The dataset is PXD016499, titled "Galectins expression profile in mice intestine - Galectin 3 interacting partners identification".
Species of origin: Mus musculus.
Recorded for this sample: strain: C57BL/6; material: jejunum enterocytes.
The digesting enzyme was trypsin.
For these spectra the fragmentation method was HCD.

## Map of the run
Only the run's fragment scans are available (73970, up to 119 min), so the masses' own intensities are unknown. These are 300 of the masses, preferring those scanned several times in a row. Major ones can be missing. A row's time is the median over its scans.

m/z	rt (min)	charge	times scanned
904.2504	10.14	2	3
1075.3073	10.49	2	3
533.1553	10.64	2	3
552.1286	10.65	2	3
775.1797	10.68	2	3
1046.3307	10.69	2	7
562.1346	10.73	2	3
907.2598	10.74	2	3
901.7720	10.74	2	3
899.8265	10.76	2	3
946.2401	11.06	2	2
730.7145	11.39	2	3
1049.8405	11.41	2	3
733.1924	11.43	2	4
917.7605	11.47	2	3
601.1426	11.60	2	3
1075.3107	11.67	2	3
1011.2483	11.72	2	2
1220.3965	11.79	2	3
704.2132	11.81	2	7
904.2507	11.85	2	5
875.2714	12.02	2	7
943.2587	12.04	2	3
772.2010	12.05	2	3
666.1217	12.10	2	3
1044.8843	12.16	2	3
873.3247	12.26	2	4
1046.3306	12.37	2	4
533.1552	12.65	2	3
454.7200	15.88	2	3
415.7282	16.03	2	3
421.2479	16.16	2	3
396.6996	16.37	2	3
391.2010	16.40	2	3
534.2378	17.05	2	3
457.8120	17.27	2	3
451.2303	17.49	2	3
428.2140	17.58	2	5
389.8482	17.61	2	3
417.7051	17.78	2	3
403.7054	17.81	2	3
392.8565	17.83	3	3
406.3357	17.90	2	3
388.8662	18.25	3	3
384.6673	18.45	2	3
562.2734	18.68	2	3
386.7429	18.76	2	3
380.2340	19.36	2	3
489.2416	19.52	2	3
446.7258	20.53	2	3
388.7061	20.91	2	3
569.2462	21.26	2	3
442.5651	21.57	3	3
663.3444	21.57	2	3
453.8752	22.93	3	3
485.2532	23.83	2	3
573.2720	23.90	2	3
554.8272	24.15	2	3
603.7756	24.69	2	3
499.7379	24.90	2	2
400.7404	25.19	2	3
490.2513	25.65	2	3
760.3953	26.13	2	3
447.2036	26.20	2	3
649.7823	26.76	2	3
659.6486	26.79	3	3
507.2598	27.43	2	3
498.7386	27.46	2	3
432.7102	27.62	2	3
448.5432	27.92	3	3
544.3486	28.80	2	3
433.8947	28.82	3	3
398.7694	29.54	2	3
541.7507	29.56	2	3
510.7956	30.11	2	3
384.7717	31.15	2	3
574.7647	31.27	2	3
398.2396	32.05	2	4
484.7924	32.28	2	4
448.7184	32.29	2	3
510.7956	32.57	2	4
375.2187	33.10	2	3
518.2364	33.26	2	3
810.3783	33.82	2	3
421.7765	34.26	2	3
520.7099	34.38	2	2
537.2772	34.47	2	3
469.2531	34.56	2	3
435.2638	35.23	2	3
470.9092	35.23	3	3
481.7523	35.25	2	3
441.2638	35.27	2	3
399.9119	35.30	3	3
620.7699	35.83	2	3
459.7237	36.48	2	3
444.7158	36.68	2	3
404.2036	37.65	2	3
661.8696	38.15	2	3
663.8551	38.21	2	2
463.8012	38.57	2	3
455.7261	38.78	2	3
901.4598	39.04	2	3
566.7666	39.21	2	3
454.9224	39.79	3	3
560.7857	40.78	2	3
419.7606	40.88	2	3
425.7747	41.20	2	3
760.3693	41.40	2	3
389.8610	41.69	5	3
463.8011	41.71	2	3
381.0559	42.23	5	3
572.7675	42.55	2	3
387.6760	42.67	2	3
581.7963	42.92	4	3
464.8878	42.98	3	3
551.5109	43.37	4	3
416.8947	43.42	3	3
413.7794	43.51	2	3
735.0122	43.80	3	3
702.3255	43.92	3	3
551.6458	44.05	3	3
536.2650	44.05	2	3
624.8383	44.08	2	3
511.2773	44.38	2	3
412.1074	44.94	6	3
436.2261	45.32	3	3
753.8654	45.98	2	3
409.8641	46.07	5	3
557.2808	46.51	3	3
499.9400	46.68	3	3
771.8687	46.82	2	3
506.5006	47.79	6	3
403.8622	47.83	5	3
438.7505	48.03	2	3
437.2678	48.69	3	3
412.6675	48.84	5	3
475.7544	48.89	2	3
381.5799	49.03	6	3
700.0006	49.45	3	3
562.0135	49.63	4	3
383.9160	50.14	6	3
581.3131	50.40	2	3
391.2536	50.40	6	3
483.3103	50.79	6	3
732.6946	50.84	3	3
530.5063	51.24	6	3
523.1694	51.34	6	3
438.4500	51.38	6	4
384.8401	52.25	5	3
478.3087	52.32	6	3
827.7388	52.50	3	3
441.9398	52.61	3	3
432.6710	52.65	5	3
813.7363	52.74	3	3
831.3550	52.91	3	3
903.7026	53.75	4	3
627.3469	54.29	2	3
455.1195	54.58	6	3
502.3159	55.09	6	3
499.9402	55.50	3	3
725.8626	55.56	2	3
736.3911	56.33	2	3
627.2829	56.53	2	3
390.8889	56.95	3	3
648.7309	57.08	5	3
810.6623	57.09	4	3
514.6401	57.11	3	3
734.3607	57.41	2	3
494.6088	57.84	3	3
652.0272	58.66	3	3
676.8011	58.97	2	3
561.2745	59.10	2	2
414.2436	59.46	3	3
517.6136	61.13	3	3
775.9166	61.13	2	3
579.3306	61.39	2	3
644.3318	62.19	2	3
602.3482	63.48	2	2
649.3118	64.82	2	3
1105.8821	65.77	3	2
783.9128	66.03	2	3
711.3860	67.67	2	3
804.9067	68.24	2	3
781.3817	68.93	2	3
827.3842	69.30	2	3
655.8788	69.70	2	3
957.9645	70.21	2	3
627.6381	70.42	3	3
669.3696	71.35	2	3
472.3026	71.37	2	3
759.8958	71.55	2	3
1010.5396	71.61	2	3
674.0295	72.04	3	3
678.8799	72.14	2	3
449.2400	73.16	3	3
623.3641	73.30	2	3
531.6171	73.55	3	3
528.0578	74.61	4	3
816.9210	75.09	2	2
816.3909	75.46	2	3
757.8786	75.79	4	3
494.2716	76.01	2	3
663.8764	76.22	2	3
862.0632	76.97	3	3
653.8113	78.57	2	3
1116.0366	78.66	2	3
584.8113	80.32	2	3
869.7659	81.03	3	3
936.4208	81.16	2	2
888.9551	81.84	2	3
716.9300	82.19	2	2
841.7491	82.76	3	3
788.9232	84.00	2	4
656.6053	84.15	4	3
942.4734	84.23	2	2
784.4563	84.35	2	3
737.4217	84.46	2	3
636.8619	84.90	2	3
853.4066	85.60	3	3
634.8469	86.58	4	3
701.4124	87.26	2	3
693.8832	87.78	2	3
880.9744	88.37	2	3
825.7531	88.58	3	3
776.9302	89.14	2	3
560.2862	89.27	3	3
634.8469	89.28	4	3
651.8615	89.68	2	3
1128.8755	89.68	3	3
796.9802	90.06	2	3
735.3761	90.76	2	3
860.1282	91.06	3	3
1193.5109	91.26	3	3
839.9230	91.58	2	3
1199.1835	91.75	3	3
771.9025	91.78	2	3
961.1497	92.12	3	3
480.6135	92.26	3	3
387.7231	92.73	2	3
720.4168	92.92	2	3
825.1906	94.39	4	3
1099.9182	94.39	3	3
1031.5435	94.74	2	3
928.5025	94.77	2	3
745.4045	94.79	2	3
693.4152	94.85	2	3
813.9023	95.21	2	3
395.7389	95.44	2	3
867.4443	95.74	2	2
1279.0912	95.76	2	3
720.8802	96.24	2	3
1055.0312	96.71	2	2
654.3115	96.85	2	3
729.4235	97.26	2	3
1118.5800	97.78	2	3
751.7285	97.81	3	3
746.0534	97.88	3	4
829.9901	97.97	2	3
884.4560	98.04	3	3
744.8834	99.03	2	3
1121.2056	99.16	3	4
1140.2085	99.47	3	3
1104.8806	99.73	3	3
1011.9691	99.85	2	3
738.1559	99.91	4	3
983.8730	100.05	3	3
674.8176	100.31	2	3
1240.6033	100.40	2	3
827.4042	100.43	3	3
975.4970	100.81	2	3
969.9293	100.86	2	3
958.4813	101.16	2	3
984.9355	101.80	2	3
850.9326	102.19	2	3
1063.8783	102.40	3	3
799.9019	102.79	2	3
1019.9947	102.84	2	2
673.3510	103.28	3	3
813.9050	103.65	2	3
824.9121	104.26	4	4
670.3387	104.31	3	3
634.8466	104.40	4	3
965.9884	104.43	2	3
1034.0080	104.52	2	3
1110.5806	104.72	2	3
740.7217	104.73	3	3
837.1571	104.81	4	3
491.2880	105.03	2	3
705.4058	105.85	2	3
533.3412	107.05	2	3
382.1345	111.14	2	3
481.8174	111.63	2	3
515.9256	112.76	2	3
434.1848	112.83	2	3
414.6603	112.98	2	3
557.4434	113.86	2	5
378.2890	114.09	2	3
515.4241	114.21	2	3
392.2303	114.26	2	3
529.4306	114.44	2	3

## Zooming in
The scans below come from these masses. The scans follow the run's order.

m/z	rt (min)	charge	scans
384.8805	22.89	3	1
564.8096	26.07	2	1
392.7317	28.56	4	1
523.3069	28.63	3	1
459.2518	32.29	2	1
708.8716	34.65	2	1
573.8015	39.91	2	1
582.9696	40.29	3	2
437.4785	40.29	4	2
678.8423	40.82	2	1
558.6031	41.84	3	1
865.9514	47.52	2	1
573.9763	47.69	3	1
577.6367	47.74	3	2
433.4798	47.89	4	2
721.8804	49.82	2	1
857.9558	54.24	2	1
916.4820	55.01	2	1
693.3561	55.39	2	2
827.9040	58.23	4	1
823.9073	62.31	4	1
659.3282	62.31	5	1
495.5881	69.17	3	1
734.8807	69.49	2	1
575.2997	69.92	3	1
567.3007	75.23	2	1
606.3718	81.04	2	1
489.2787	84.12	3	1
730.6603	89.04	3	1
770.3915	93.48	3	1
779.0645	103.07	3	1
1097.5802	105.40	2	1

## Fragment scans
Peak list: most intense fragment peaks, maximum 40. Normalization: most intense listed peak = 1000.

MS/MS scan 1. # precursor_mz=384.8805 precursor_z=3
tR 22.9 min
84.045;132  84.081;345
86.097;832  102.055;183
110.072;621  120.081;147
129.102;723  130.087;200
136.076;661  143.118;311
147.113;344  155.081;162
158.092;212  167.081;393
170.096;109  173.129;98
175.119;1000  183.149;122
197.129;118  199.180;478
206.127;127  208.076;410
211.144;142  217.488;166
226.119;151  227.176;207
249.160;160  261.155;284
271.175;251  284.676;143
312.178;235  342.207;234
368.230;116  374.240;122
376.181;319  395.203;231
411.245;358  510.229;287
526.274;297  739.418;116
Ranked matches: {"YIHSAGIVHR": 0.90}
Marked peaks: y1+ = 175.119, y2+ = 312.178, y3+ = 411.245, y3++ = 206.127, y7+ = 739.418, y1-NH3+ = 158.092, a2+ = 249.160, imm. L/I = 86.097, imm. H = 110.072, imm. Y = 136.076

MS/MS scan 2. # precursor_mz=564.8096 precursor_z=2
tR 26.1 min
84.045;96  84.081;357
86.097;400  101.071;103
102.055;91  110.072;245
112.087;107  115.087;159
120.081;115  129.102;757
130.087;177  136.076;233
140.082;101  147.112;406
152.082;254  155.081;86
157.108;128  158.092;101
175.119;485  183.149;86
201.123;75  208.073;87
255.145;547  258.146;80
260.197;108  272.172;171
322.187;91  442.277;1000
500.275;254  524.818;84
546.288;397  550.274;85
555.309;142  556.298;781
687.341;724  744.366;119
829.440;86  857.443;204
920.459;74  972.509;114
Ranked matches: {"RLSNTDGLPR": 0.99}
Marked peaks: y1+ = 175.119, y2+ = 272.172, y4+ = 442.277, y9+ = 972.509, b6+ = 687.341, b7+ = 744.366, b8+ = 857.443, y1-H2O+ = 157.108, y1-NH3+ = 158.092, y2-NH3+ = 255.145, precursor-NH3++ = 556.298, internal-LS = 201.123, imm. L/I = 86.097, imm. R-NH3 = 112.087

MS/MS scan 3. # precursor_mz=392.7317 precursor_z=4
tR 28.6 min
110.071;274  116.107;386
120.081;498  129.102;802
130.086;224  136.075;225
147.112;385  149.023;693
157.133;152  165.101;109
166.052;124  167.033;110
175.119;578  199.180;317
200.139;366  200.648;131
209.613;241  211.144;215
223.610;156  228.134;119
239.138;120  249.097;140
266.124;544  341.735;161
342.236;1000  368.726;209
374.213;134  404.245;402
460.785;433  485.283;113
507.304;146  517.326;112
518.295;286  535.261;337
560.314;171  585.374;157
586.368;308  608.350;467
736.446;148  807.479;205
Ranked matches: {"HQPTAIIAKTFKGR": 0.99}
Marked peaks: y1+ = 175.119, y4+ = 507.304, y5+ = 608.350, y6+ = 736.446, y6++ = 368.726, y7+ = 807.479, y7++ = 404.245, y8++ = 460.785, y9++ = 517.326, b2+ = 266.124, b5+ = 535.261, b2-NH3+ = 249.097, b4-H2O++ = 223.610, imm. H = 110.071, imm. F = 120.081

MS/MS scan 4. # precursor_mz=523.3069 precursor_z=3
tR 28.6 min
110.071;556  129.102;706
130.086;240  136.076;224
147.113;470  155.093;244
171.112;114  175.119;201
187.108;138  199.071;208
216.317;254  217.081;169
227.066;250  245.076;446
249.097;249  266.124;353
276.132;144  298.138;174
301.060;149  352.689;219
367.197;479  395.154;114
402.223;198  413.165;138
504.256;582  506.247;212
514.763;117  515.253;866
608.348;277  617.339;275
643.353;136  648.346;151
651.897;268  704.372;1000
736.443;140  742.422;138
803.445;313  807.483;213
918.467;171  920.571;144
Same neutral mass as scan 3, in a different charge state and at about the same time. Recurring here: that scan's b2+, y1+, y5+, y6+ and y7+.
Ranked matches: {"HQPTAIIAKTFKGR": 0.90}
Marked peaks: y1+ = 175.119, y5+ = 608.348, y6+ = 736.443, y7+ = 807.483, y8+ = 920.571, y12++ = 651.897, b2+ = 266.124, b6+ = 648.346, b2-NH3+ = 249.097, imm. H = 110.071

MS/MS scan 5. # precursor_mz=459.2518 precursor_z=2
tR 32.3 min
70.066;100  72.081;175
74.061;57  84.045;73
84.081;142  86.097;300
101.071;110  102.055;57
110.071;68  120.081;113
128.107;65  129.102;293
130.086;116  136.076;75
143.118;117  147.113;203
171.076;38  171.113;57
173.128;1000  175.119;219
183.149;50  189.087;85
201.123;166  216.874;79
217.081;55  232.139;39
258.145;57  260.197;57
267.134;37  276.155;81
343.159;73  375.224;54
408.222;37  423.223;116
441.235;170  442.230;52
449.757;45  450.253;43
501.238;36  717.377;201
Ranked matches: {"TVGGDLVEK": 0.99}
Marked peaks: y1+ = 147.113, y2+ = 276.155, y3+ = 375.224, y7+ = 717.377, b2+ = 201.123, b3+ = 258.145, y1-H2O+ = 129.102, y1-NH3+ = 130.086, a1+ = 74.061, a2+ = 173.128, internal-GGDL = 343.159, imm. V = 72.081, imm. E-H2O = 84.045, imm. K-NH3 = 84.081, imm. L/I = 86.097, imm. E = 102.055

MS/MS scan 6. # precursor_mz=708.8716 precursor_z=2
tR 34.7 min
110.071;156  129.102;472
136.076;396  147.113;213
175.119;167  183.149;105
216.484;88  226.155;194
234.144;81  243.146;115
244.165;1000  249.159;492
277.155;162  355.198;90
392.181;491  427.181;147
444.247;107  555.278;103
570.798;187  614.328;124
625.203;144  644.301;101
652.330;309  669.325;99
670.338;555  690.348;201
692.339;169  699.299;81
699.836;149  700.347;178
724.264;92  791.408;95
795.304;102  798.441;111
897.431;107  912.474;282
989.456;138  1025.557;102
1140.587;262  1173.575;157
Ranked matches: {"IYDLNKPEAEPK": 0.99}
Marked peaks: y1+ = 147.113, y2+ = 244.165, y4+ = 444.247, y6+ = 670.338, y7+ = 798.441, y8+ = 912.474, y9+ = 1025.557, y10+ = 1140.587, y10++ = 570.798, y11++ = 652.330, b2+ = 277.155, b3+ = 392.181, b10+ = 1173.575, y1-H2O+ = 129.102, y2-H2O+ = 226.155, y3-H2O+ = 355.198, y5-H2O+ = 555.278, a2+ = 249.159, internal-NK = 243.146, internal-PEAE = 427.181, imm. Y = 136.076

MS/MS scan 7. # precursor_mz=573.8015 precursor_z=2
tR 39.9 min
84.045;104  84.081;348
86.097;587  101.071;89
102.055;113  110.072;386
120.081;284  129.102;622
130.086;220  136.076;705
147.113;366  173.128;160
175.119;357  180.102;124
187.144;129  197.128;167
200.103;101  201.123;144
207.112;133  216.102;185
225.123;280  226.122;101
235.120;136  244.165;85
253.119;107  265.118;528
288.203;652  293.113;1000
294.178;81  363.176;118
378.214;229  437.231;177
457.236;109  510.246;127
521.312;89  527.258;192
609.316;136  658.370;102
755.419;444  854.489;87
Ranked matches: {"YEVPHQFVK": 0.99}
Marked peaks: y1+ = 147.113, y4+ = 521.312, y5+ = 658.370, y6+ = 755.419, y6++ = 378.214, y7+ = 854.489, b2+ = 293.113, y1-H2O+ = 129.102, y1-NH3+ = 130.086, a2+ = 265.118, internal-VP = 197.128, internal-PH = 235.120, internal-PHQ = 363.176, internal-PHQF = 510.246, internal-PHQFV = 609.316, imm. E-H2O = 84.045, imm. K-NH3 = 84.081, imm. Q = 101.071, imm. E = 102.055, imm. H = 110.072, imm. F = 120.081, imm. Y = 136.076

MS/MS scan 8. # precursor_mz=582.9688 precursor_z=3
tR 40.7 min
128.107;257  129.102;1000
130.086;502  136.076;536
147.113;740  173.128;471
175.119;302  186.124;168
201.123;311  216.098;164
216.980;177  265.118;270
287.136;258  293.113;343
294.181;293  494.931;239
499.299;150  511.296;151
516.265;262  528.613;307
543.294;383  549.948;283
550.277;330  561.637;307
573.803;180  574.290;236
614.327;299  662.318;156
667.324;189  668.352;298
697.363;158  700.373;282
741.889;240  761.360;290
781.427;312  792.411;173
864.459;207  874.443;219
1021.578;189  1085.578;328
Ranked matches: {"VTM[Oxidation]GKEPPHLM[Oxidation]SIFK": 0.90}
Marked peaks: y1+ = 147.113, y2+ = 294.181, y9+ = 1085.578, y9++ = 543.294, y12++ = 700.373, y13+++ = 516.265, y14+++ = 549.948, b2+ = 201.123, b6+ = 662.318, y1-H2O+ = 129.102, y1-NH3+ = 130.086, y7-NH3+ = 874.443, y9-CH4SO+ = 1021.578, y9-CH4SO++ = 511.296, a2+ = 173.128, precursor-CH4SO+++ = 561.637, y14+++ M+1 = 550.277

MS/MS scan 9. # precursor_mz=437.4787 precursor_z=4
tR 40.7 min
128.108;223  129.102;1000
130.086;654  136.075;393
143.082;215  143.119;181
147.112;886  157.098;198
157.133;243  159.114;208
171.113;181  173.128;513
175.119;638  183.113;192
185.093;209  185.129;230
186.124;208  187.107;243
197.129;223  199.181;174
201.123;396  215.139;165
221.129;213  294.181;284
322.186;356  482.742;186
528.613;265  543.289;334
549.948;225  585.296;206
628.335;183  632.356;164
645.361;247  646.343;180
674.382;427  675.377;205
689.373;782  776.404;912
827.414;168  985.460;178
Same neutral mass as scan 8, in a different charge state and at about the same time. Recurring here: that scan's b2+, y1+, y2+, y9++ and y14+++.
Ranked matches: {"VTM[Oxidation]GKEPPHLM[Oxidation]SIFK": 0.90}
Marked peaks: y1+ = 147.112, y2+ = 294.181, y9++ = 543.289, y14+++ = 549.948, b2+ = 201.123, y1-H2O+ = 129.102, y1-NH3+ = 130.086, b2-H2O+ = 183.113, a2+ = 173.128

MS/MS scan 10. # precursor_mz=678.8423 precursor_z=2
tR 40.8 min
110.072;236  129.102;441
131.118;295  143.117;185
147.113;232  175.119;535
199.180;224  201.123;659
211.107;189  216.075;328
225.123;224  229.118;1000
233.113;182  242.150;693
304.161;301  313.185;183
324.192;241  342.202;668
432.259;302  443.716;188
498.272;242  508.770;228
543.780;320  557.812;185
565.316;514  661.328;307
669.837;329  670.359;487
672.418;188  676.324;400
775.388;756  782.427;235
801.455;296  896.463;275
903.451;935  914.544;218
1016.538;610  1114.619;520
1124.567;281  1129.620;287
Ranked matches: {"[Acetyl]-IDRPEAISEER": 0.25}
Marked peaks: y1+ = 175.119, y2+ = 304.161, y9++ = 543.780, precursor-H2O++ = 669.837

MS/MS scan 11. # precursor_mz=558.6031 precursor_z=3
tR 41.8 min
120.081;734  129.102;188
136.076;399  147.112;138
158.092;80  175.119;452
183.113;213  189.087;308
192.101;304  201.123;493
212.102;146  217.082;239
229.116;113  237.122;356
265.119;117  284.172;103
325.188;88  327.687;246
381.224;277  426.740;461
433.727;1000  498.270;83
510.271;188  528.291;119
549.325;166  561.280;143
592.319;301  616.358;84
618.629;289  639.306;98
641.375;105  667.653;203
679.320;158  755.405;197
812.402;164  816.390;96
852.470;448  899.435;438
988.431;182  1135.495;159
Ranked matches: {"KGC[Carbamidomethyl]YVALDQEAYTR": 0.90}
Marked peaks: y1+ = 175.119, y4+ = 510.271, y5+ = 639.306, b6+ = 679.320, y1-NH3+ = 158.092, imm. Y = 136.076

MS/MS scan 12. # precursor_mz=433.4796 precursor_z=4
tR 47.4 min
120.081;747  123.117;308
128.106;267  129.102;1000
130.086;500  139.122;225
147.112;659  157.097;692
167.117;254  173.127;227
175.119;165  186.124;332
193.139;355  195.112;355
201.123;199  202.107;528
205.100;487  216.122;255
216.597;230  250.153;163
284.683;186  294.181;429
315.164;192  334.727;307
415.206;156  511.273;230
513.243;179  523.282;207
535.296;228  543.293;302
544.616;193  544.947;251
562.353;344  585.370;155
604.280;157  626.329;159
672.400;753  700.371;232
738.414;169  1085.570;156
Relative to scan 8, the neutral mass is about 16.00 Da lighter. Recurring here: that scan's b2+, y1+, y2+, y9+, y9++ and y12++. Shifted by that mass, divided by the ion's charge: scan 8's y14+++ to 544.616.
Ranked matches: {"VTMGKEPPHLM[Oxidation]SIFK": 0.75, "VTM[Oxidation]GKEPPHLMSIFK": 0.10}
Same sequence; the site is what is uncertain.
Marked peaks (first sequence): y1+ = 147.112, y2+ = 294.181, y9+ = 1085.570, y9++ = 543.293, y12++ = 700.371, y14+++ = 544.616, b2+ = 201.123, y1-H2O+ = 129.102, y1-NH3+ = 130.086, a2+ = 173.127, internal-GKE = 315.164, imm. F = 120.081, y14+++ M+1 = 544.947

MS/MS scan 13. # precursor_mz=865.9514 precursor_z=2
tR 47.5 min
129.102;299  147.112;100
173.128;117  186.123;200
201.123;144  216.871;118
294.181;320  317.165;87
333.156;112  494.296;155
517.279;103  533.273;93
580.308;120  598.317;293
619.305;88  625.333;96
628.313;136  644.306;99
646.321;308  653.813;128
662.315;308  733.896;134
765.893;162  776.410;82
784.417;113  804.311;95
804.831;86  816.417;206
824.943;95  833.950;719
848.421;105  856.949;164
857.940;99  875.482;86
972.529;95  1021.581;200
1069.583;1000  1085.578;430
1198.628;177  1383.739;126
Compared with scan 8, this peptide measures about 16.00 Da lighter. Recurring here: scan 8's b2+, b6+, y1+ and y2+. Shifted by that mass: scan 8's y9+ to 1069.583.
Ranked matches: {"VTM[Oxidation]GKEPPHLMSIFK": 0.99}
Marked peaks: y1+ = 147.112, y2+ = 294.181, y4+ = 494.296, y5+ = 625.333, y7+ = 875.482, y8+ = 972.529, y9+ = 1069.583, y10+ = 1198.628, y12+ = 1383.739, y13++ = 765.893, y14++ = 816.417, b2+ = 201.123, b5+ = 533.273, b6+ = 662.315, b11++ = 619.305, y1-H2O+ = 129.102, y13-CH4SO++ = 733.896, y14-CH4SO++ = 784.417, b6-CH4SO+ = 598.317, b6-H2O+ = 644.306, b12-H2O++ = 653.813, a2+ = 173.128, precursor-CH4SO++ = 833.950, precursor-H2O++ = 856.949, internal-GK = 186.123, internal-M[Oxidation]GK = 333.156

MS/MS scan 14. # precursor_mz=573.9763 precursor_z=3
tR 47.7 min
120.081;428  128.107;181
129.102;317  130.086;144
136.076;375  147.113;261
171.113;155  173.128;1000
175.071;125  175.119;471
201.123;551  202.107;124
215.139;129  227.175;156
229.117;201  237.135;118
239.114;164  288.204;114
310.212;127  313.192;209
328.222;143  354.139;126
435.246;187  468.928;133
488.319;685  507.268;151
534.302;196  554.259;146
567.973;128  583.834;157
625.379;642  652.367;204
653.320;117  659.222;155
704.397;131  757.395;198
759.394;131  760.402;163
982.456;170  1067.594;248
Ranked matches: {"SLDTHVTNNLHSIIR": 0.99}
Marked peaks: y1+ = 175.119, y2+ = 288.204, y4+ = 488.319, y5+ = 625.379, y5++ = 313.192, y9+ = 1067.594, y9++ = 534.302, y10++ = 583.834, y11++ = 652.367, y12+++ = 468.928, y13++ = 760.402, y13+++ = 507.268, b2+ = 201.123, b5+ = 554.259, b6+ = 653.320, b9+ = 982.456, a2+ = 173.128, precursor-H2O+++ = 567.973, internal-II = 227.175, internal-LD = 229.117, internal-HV = 237.135, internal-TH = 239.114, internal-DTH = 354.139

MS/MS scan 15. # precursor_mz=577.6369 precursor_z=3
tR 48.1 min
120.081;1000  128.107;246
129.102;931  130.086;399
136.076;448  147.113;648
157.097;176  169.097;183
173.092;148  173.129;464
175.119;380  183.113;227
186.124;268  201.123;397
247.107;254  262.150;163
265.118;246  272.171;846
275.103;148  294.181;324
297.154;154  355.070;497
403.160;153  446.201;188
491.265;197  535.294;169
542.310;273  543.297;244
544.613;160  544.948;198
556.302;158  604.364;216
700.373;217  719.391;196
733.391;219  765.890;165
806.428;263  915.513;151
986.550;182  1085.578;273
The same neutral mass as scan 13, in a different charge state. A modification may sit on another residue here, which would move the fragments between the two sites. The peaks in common include scan 13's b2+, y1+, y2+ and y13++.
Ranked matches: {"VTMGKEPPHLM[Oxidation]SIFK": 0.90}
Marked peaks: y1+ = 147.113, y2+ = 294.181, y9+ = 1085.578, y9++ = 543.297, y12++ = 700.373, y13++ = 765.890, y14+++ = 544.613, b2+ = 201.123, y1-H2O+ = 129.102, y1-NH3+ = 130.086, b2-H2O+ = 183.113, a2+ = 173.129, precursor-CH4SO+++ = 556.302, imm. F = 120.081, y14+++ M+1 = 544.948

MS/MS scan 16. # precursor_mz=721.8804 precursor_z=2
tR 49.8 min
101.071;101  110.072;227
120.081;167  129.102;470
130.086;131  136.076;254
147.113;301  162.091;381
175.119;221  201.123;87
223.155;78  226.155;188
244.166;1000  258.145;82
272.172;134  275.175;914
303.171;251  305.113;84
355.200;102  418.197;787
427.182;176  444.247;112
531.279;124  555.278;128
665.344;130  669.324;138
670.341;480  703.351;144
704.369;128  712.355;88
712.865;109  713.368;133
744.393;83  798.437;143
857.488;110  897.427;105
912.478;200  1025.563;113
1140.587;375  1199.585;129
Against scan 6, this peptide measures about 26.02 Da heavier. Shared peaks include that scan's y1+, y2+, y4+, y6+, y7+, y8+, y9+ and y10+. Moved by the same mass: scan 6's b2+ to 303.171, b3+ to 418.197, b10+ to 1199.585.
Ranked matches: {"[Delta:H(2)C(2)]-IYDLNKPEAEPK": 0.80}
Marked peaks: y1+ = 147.113, y2+ = 244.166, y4+ = 444.247, y6+ = 670.341, y7+ = 798.437, y8+ = 912.478, y9+ = 1025.563, y10+ = 1140.587, b2+ = 303.171, b3+ = 418.197, b4+ = 531.279, b10+ = 1199.585, y1-H2O+ = 129.102, y1-NH3+ = 130.086, y2-H2O+ = 226.155, y3-H2O+ = 355.200, y5-H2O+ = 555.278, a2+ = 275.175, precursor-NH3++ = 713.368, internal-PEAE = 427.182, imm. Y = 136.076

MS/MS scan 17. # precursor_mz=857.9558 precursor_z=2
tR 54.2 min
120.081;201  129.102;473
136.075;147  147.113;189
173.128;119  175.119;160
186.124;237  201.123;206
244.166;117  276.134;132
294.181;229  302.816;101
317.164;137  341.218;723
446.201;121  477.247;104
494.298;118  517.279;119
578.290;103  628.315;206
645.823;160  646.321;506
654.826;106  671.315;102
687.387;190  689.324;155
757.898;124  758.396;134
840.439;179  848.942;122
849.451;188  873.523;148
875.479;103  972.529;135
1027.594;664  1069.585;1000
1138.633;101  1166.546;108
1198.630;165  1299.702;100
Against scan 13, the neutral mass is about 15.99 Da lighter. The peaks in common include that scan's b2+, y1+, y2+, y4+, y7+, y8+, y9+ and y10+. Moved by the same mass, divided by the ion's charge: scan 13's b5+ to 517.279, b6+ to 646.321, y13++ to 757.898.
Ranked matches: {"VTMGKEPPHLMSIFK": 0.99}
Marked peaks: y1+ = 147.113, y2+ = 294.181, y4+ = 494.298, y7+ = 875.479, y8+ = 972.529, y9+ = 1069.585, y10+ = 1198.630, y13++ = 757.898, b2+ = 201.123, b5+ = 517.279, b6+ = 646.321, b8+ = 840.439, b12++ = 654.826, y1-H2O+ = 129.102, b6-H2O+ = 628.315, b12-H2O++ = 645.823, a2+ = 173.128, precursor-H2O++ = 848.942, precursor-NH3++ = 849.451, internal-GK = 186.124, internal-MGK = 317.164, imm. F = 120.081, y13++ M+1 = 758.396

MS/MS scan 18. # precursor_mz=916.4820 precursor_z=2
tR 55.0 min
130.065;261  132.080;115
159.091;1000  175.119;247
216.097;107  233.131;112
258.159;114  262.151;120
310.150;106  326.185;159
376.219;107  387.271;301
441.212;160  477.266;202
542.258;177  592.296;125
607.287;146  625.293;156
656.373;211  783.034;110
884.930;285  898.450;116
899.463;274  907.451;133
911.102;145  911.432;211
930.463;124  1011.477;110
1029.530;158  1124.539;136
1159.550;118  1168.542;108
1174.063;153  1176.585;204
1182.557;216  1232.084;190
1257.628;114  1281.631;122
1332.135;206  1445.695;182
Ranked matches: {"LAIYRAETEEGPDVLR": 0.60}
Marked peaks: y1+ = 175.119, y3+ = 387.271, y6+ = 656.373, b10+ = 1176.585, b13+ = 1445.695, b9-H2O+ = 1029.530, b10-NH3+ = 1159.550

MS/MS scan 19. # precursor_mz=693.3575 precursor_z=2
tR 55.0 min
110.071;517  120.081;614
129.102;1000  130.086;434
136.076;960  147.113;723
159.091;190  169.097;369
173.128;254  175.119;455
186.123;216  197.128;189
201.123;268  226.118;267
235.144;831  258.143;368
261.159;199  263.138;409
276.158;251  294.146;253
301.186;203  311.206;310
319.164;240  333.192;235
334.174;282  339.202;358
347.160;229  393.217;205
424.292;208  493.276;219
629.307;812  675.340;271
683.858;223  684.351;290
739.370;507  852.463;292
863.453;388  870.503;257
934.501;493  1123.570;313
Ranked matches: {"YVAAELGLDH[Oxidation]PGK": 0.65}
Marked peaks: y1+ = 147.113, y3+ = 301.186, y7+ = 739.370, y8+ = 852.463, y11+ = 1123.570, b2+ = 263.138, b3+ = 334.174, y1-H2O+ = 129.102, y1-NH3+ = 130.086, y2-H2O+ = 186.123, a2+ = 235.144, precursor-H2O++ = 684.351, imm. H = 110.071, imm. Y = 136.076

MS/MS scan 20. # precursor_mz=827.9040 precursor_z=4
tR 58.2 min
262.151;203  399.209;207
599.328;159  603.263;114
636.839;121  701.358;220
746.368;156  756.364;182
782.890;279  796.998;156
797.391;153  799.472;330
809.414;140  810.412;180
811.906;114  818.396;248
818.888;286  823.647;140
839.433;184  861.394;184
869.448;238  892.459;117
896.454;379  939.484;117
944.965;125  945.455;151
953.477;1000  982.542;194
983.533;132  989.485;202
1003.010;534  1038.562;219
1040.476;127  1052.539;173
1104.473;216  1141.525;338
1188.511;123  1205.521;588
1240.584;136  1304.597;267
Ranked matches: {"GEGELVRPLSPHEYINNVVTDQDM[Oxidation]SLHSR": 0.99}
Marked peaks: y2+ = 262.151, y3+ = 399.209, y5+ = 599.328, y6+ = 746.368, y7+ = 861.394, y9+ = 1104.473, y10+ = 1205.521, y10++ = 603.263, y11+ = 1304.597, b10+ = 1038.562, b12++ = 636.839, b13++ = 701.358, b14++ = 782.890, b15++ = 839.433, b16++ = 896.454, b17++ = 953.477, b18++ = 1003.010, b19++ = 1052.539, y7-CH4SO+ = 797.391, y9-CH4SO+ = 1040.476, y10-CH4SO+ = 1141.525, y11-CH4SO+ = 1240.584, b17-NH3++ = 944.965, precursor-CH4SO++++ = 811.906, precursor-NH3++++ = 823.647

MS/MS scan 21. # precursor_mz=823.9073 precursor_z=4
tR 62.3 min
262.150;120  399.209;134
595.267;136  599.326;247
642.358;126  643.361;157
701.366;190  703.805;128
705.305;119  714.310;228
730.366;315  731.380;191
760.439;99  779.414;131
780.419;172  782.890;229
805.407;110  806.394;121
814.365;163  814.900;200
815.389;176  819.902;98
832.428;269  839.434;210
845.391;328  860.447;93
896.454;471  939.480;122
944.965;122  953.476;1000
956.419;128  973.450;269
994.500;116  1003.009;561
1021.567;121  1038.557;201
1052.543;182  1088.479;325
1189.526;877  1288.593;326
Relative to scan 20, the neutral mass is about 15.99 Da lighter. Recurring here: scan 20's b15++, b16++, b17++, b18++, b19++, y2+, y3+ and y5+. Shifted by that mass, divided by the ion's charge: scan 20's y6+ to 730.366, y7+ to 845.391, y9+ to 1088.479, y10+ to 1189.526, y10++ to 595.267.
Ranked matches: {"GEGELVRPLSPHEYINNVVTDQDMSLHSR": 0.99}
Marked peaks: y2+ = 262.150, y3+ = 399.209, y5+ = 599.326, y6+ = 730.366, y7+ = 845.391, y8+ = 973.450, y9+ = 1088.479, y10+ = 1189.526, y10++ = 595.267, y11+ = 1288.593, b10+ = 1038.557, b13++ = 701.366, b14++ = 782.890, b15++ = 839.434, b16++ = 896.454, b17++ = 953.476, b18++ = 1003.009, b19++ = 1052.543, y8-NH3+ = 956.419, b17-NH3++ = 944.965, b18-NH3++ = 994.500

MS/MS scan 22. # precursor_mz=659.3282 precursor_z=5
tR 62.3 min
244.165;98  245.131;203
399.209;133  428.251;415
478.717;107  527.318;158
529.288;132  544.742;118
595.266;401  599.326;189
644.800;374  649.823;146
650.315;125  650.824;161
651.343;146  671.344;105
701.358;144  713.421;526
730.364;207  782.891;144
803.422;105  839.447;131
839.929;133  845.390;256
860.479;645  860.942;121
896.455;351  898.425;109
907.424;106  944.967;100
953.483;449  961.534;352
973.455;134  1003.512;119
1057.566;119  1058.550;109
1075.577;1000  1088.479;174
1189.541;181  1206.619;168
Same neutral mass as scan 21, at another charge and at about the same time. The peaks in common include that scan's y3+, y5+, y6+, y7+, y8+, y9+, y10+ and y10++.
Ranked matches: {"GEGELVRPLSPHEYINNVVTDQDMSLHSR": 0.90}
Marked peaks: y3+ = 399.209, y5+ = 599.326, y6+ = 730.364, y7+ = 845.390, y8+ = 973.455, y9+ = 1088.479, y9++ = 544.742, y10+ = 1189.541, y10++ = 595.266, y11++ = 644.800, b13++ = 701.358, b14++ = 782.891, b16++ = 896.455, b17++ = 953.483, y8-NH3++ = 478.717, b17-NH3++ = 944.967

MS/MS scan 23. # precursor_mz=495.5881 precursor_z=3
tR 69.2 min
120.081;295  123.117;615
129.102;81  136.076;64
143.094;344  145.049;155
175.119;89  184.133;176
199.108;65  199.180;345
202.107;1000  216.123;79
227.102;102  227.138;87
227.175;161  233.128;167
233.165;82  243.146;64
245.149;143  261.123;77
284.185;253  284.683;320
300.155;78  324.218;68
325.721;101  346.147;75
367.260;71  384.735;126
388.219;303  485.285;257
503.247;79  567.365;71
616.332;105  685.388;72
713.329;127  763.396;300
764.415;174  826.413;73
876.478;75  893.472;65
Ranked matches: {"[Acetyl]-AFALDVINSAHER": 0.35}
Marked peaks: y1+ = 175.119, y6+ = 713.329, y7+ = 826.413, b2+ = 261.123, a2+ = 233.128, imm. F = 120.081

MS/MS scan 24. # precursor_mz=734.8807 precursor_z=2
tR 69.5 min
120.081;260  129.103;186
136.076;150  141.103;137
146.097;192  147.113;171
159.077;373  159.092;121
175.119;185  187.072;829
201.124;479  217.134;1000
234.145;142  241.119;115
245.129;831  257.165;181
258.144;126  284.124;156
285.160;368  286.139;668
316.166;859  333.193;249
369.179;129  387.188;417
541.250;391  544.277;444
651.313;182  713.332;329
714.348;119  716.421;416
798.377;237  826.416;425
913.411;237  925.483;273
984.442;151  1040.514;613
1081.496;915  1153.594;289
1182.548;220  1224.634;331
Ranked matches: {"[Delta:H(2)C(2)]-AFALDVINSAHER": 0.75}
Marked peaks: y1+ = 175.119, y6+ = 713.332, y7+ = 826.416, y8+ = 925.483, y9+ = 1040.514, y10+ = 1153.594, y11+ = 1224.634, b2+ = 245.129, b3+ = 316.166, b5+ = 544.277, a2+ = 217.134, internal-SA = 159.077, imm. F = 120.081

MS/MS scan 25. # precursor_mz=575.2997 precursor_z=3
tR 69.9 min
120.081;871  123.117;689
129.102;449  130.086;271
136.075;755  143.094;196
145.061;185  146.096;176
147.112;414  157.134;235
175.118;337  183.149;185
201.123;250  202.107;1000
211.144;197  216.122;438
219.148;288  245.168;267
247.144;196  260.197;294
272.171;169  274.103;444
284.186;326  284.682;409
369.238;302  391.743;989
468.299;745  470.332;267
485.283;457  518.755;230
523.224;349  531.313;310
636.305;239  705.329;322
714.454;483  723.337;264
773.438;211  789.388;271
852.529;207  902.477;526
Ranked matches: {"HQEGALSVEELAAELK": 0.99}
Marked peaks: y1+ = 147.112, y2+ = 260.197, y5+ = 531.313, y7+ = 773.438, y8+ = 902.477, b5+ = 523.224, b6+ = 636.305, b7+ = 723.337, b15++ = 789.388, y1-H2O+ = 129.102, y1-NH3+ = 130.086, b7-H2O+ = 705.329

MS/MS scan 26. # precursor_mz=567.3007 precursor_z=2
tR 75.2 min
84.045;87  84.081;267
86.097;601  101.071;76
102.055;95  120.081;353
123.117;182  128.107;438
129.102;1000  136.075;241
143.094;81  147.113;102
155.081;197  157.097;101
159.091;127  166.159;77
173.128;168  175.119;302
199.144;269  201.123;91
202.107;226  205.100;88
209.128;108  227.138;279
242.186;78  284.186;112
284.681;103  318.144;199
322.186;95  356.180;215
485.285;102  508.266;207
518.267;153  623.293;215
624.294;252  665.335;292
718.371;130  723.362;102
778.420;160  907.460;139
Ranked matches: {"[Acetyl]-LAELFTNQR": 0.80}
Marked peaks: y1+ = 175.119, y4+ = 518.267, y5+ = 665.335, y6+ = 778.420, y7+ = 907.460, b2+ = 227.138, b3+ = 356.180, b2-H2O+ = 209.128, a1+ = 128.107, a2+ = 199.144, imm. E-H2O = 84.045, imm. L/I = 86.097, imm. Q = 101.071, imm. E = 102.055, imm. F = 120.081

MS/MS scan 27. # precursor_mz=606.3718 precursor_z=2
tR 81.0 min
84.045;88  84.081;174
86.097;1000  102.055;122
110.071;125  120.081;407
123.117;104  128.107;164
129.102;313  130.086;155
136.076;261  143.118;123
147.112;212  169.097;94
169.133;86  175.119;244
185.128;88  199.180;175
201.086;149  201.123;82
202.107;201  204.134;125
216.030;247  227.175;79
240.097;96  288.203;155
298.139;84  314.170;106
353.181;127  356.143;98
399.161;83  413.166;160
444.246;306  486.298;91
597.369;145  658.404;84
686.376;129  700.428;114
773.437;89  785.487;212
Ranked matches: {"QQLAILADLVK": 0.60}
Marked peaks: y1+ = 147.112, y6+ = 658.404, y1-H2O+ = 129.102, y1-NH3+ = 130.086, b2-NH3+ = 240.097, b3-NH3+ = 353.181, precursor-H2O++ = 597.369, imm. Q-NH3 = 84.045, imm. K-NH3 = 84.081, imm. L/I = 86.097

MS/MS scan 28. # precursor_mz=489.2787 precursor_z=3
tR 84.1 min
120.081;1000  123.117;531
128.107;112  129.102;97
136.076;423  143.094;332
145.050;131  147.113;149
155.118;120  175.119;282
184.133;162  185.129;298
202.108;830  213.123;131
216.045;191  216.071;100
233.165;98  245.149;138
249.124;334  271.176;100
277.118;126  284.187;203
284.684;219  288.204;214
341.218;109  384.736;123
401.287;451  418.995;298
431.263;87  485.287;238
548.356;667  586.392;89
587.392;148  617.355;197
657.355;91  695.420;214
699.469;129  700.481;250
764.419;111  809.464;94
Ranked matches: {"[Delta:H(2)C(2)]-IKYPENFFLLR": 0.85}
Marked peaks: y1+ = 175.119, y2+ = 288.204, y3+ = 401.287, y4+ = 548.356, y5+ = 695.420, y6+ = 809.464, b3+ = 431.263, b5+ = 657.355, y2-NH3+ = 271.176, imm. F = 120.081, imm. Y = 136.076

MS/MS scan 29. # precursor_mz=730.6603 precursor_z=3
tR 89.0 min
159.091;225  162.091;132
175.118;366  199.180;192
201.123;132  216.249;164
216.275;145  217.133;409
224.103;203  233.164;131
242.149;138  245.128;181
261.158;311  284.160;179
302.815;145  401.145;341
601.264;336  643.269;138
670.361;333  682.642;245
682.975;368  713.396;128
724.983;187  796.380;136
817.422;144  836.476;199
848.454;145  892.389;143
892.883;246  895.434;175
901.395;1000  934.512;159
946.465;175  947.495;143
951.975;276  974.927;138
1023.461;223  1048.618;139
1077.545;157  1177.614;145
Ranked matches: {"GSPFPEVAESVQQELESYR + a calcium ion in place of two protons (+37.947 Da) (site open)": 0.40}
Marked peaks: y1+ = 175.118, y6+ = 796.380, y15++ = 901.395, y16++ = 974.927, y17++ = 1023.461, y17+++ = 682.642, y15-H2O++ = 892.389, y15-NH3++ = 892.883, b3-H2O+ = 224.103, precursor-NH3+++ = 724.983, y17+++ M+1 = 682.975

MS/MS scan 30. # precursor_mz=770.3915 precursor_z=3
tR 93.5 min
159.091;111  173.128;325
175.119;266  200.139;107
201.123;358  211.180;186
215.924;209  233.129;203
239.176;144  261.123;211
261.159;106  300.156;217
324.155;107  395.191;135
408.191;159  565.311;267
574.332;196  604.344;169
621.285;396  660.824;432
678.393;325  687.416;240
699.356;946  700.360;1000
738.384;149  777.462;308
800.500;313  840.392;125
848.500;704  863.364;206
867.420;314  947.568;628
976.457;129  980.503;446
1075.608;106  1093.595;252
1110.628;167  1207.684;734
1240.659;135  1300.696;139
Ranked matches: {"QGQYSPMAIEEQVAVIYAGVR": 0.90}
Marked peaks: y1+ = 175.119, y5+ = 565.311, y6+ = 678.393, y7+ = 777.462, y8+ = 848.500, y9+ = 947.568, b8+ = 863.364, b9+ = 976.457
Looks chimeric with: SLMPYFLLTQAVR, charge 2, m/z 769.92; its peaks: b2+ = 201.123, y5+ = 574.332, y6+ = 687.416, y7+ = 800.500, y9+ = 1110.628, y10+ = 1207.684

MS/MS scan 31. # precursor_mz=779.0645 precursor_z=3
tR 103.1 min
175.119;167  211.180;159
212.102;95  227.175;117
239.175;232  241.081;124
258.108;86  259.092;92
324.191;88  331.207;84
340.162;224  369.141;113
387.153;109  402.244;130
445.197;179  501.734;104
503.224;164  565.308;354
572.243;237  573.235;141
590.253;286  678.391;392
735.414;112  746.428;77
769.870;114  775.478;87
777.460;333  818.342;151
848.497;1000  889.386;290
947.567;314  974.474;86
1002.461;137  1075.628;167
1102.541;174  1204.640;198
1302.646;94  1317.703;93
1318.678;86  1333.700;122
Against scan 30, this peptide measures about 26.02 Da heavier. The peaks in common include scan 30's y1+, y5+, y6+, y7+, y8+ and y9+. Shifted by that mass: that scan's b8+ to 889.386, b9+ to 1002.461.
Ranked matches: {"[Delta:H(2)C(2)]-QGQYSPMAIEEQVAVIYAGVR": 0.90}
Marked peaks: y1+ = 175.119, y3+ = 331.207, y4+ = 402.244, y5+ = 565.308, y6+ = 678.391, y7+ = 777.460, y8+ = 848.497, y9+ = 947.567, y10+ = 1075.628, y12+ = 1333.700, b2+ = 212.102, b3+ = 340.162, b4+ = 503.224, b5+ = 590.253, b7+ = 818.342, b8+ = 889.386, b9+ = 1002.461, b5-H2O+ = 572.243, b5-NH3+ = 573.235, a9+ = 974.474, internal-EE-H2O = 241.081, internal-EQ = 258.108, internal-EE = 259.092, internal-EEQ-H2O = 369.141, internal-EEQ = 387.153

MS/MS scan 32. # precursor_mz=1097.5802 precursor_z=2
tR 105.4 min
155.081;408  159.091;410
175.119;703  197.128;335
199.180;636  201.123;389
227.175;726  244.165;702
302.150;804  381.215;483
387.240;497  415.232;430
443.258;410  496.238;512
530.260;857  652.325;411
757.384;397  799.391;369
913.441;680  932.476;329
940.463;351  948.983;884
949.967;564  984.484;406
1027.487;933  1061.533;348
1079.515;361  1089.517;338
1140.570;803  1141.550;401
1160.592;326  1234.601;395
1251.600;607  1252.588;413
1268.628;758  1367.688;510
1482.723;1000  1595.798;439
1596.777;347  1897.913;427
Ranked matches: {"ILAPGFIDVQINGGFGVDFSK": 0.99}
Marked peaks: y3+ = 381.215, y4+ = 496.238, y6+ = 652.325, y7+ = 799.391, y9+ = 913.441, y10+ = 1027.487, y11+ = 1140.570, y12+ = 1268.628, y13+ = 1367.688, y14+ = 1482.723, y15+ = 1595.798, y18++ = 948.983, y19++ = 984.484, b2+ = 227.175, y12-NH3+ = 1251.600, y18-NH3++ = 940.463, a2+ = 199.180, internal-PG = 155.081, internal-PGF = 302.150, internal-PGFI = 415.232, internal-PGFID = 530.260

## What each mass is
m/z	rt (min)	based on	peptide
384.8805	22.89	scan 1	YIHSAGIVHR
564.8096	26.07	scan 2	RLSNTDGLPR
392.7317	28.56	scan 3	HQPTAIIAKTFKGR
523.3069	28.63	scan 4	HQPTAIIAKTFKGR
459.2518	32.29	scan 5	TVGGDLVEK
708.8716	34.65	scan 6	IYDLNKPEAEPK
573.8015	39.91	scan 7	YEVPHQFVK
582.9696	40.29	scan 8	VTM[Oxidation]GKEPPHLM[Oxidation]SIFK
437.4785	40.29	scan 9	VTM[Oxidation]GKEPPHLM[Oxidation]SIFK
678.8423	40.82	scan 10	[Acetyl]-IDRPEAISEER (only a guess)
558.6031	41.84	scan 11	KGC[Carbamidomethyl]YVALDQEAYTR
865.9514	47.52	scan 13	VTM[Oxidation]GKEPPHLMSIFK
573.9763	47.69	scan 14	SLDTHVTNNLHSIIR
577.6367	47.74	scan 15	VTMGKEPPHLM[Oxidation]SIFK
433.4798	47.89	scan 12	VTMGKEPPHLM[Oxidation]SIFK (site uncertain)
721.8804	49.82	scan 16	[Delta:H(2)C(2)]-IYDLNKPEAEPK (uncertain)
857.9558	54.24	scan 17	VTMGKEPPHLMSIFK
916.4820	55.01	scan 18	LAIYRAETEEGPDVLR (uncertain)
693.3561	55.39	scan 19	YVAAELGLDH[Oxidation]PGK (uncertain)
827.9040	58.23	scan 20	GEGELVRPLSPHEYINNVVTDQDM[Oxidation]SLHSR
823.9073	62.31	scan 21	GEGELVRPLSPHEYINNVVTDQDMSLHSR
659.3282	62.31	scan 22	GEGELVRPLSPHEYINNVVTDQDMSLHSR
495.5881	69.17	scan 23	[Acetyl]-AFALDVINSAHER (only a guess)
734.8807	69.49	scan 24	[Delta:H(2)C(2)]-AFALDVINSAHER (uncertain)
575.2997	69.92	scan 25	HQEGALSVEELAAELK
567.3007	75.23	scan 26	[Acetyl]-LAELFTNQR (uncertain)
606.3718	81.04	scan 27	QQLAILADLVK (uncertain)
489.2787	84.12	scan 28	[Delta:H(2)C(2)]-IKYPENFFLLR
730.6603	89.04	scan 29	GSPFPEVAESVQQELESYR and a calcium ion in place of two protons (+37.947 Da), position not fixed by the fragments (only a guess)
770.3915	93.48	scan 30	QGQYSPMAIEEQVAVIYAGVR
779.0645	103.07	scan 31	[Delta:H(2)C(2)]-QGQYSPMAIEEQVAVIYAGVR
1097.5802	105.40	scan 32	ILAPGFIDVQINGGFGVDFSK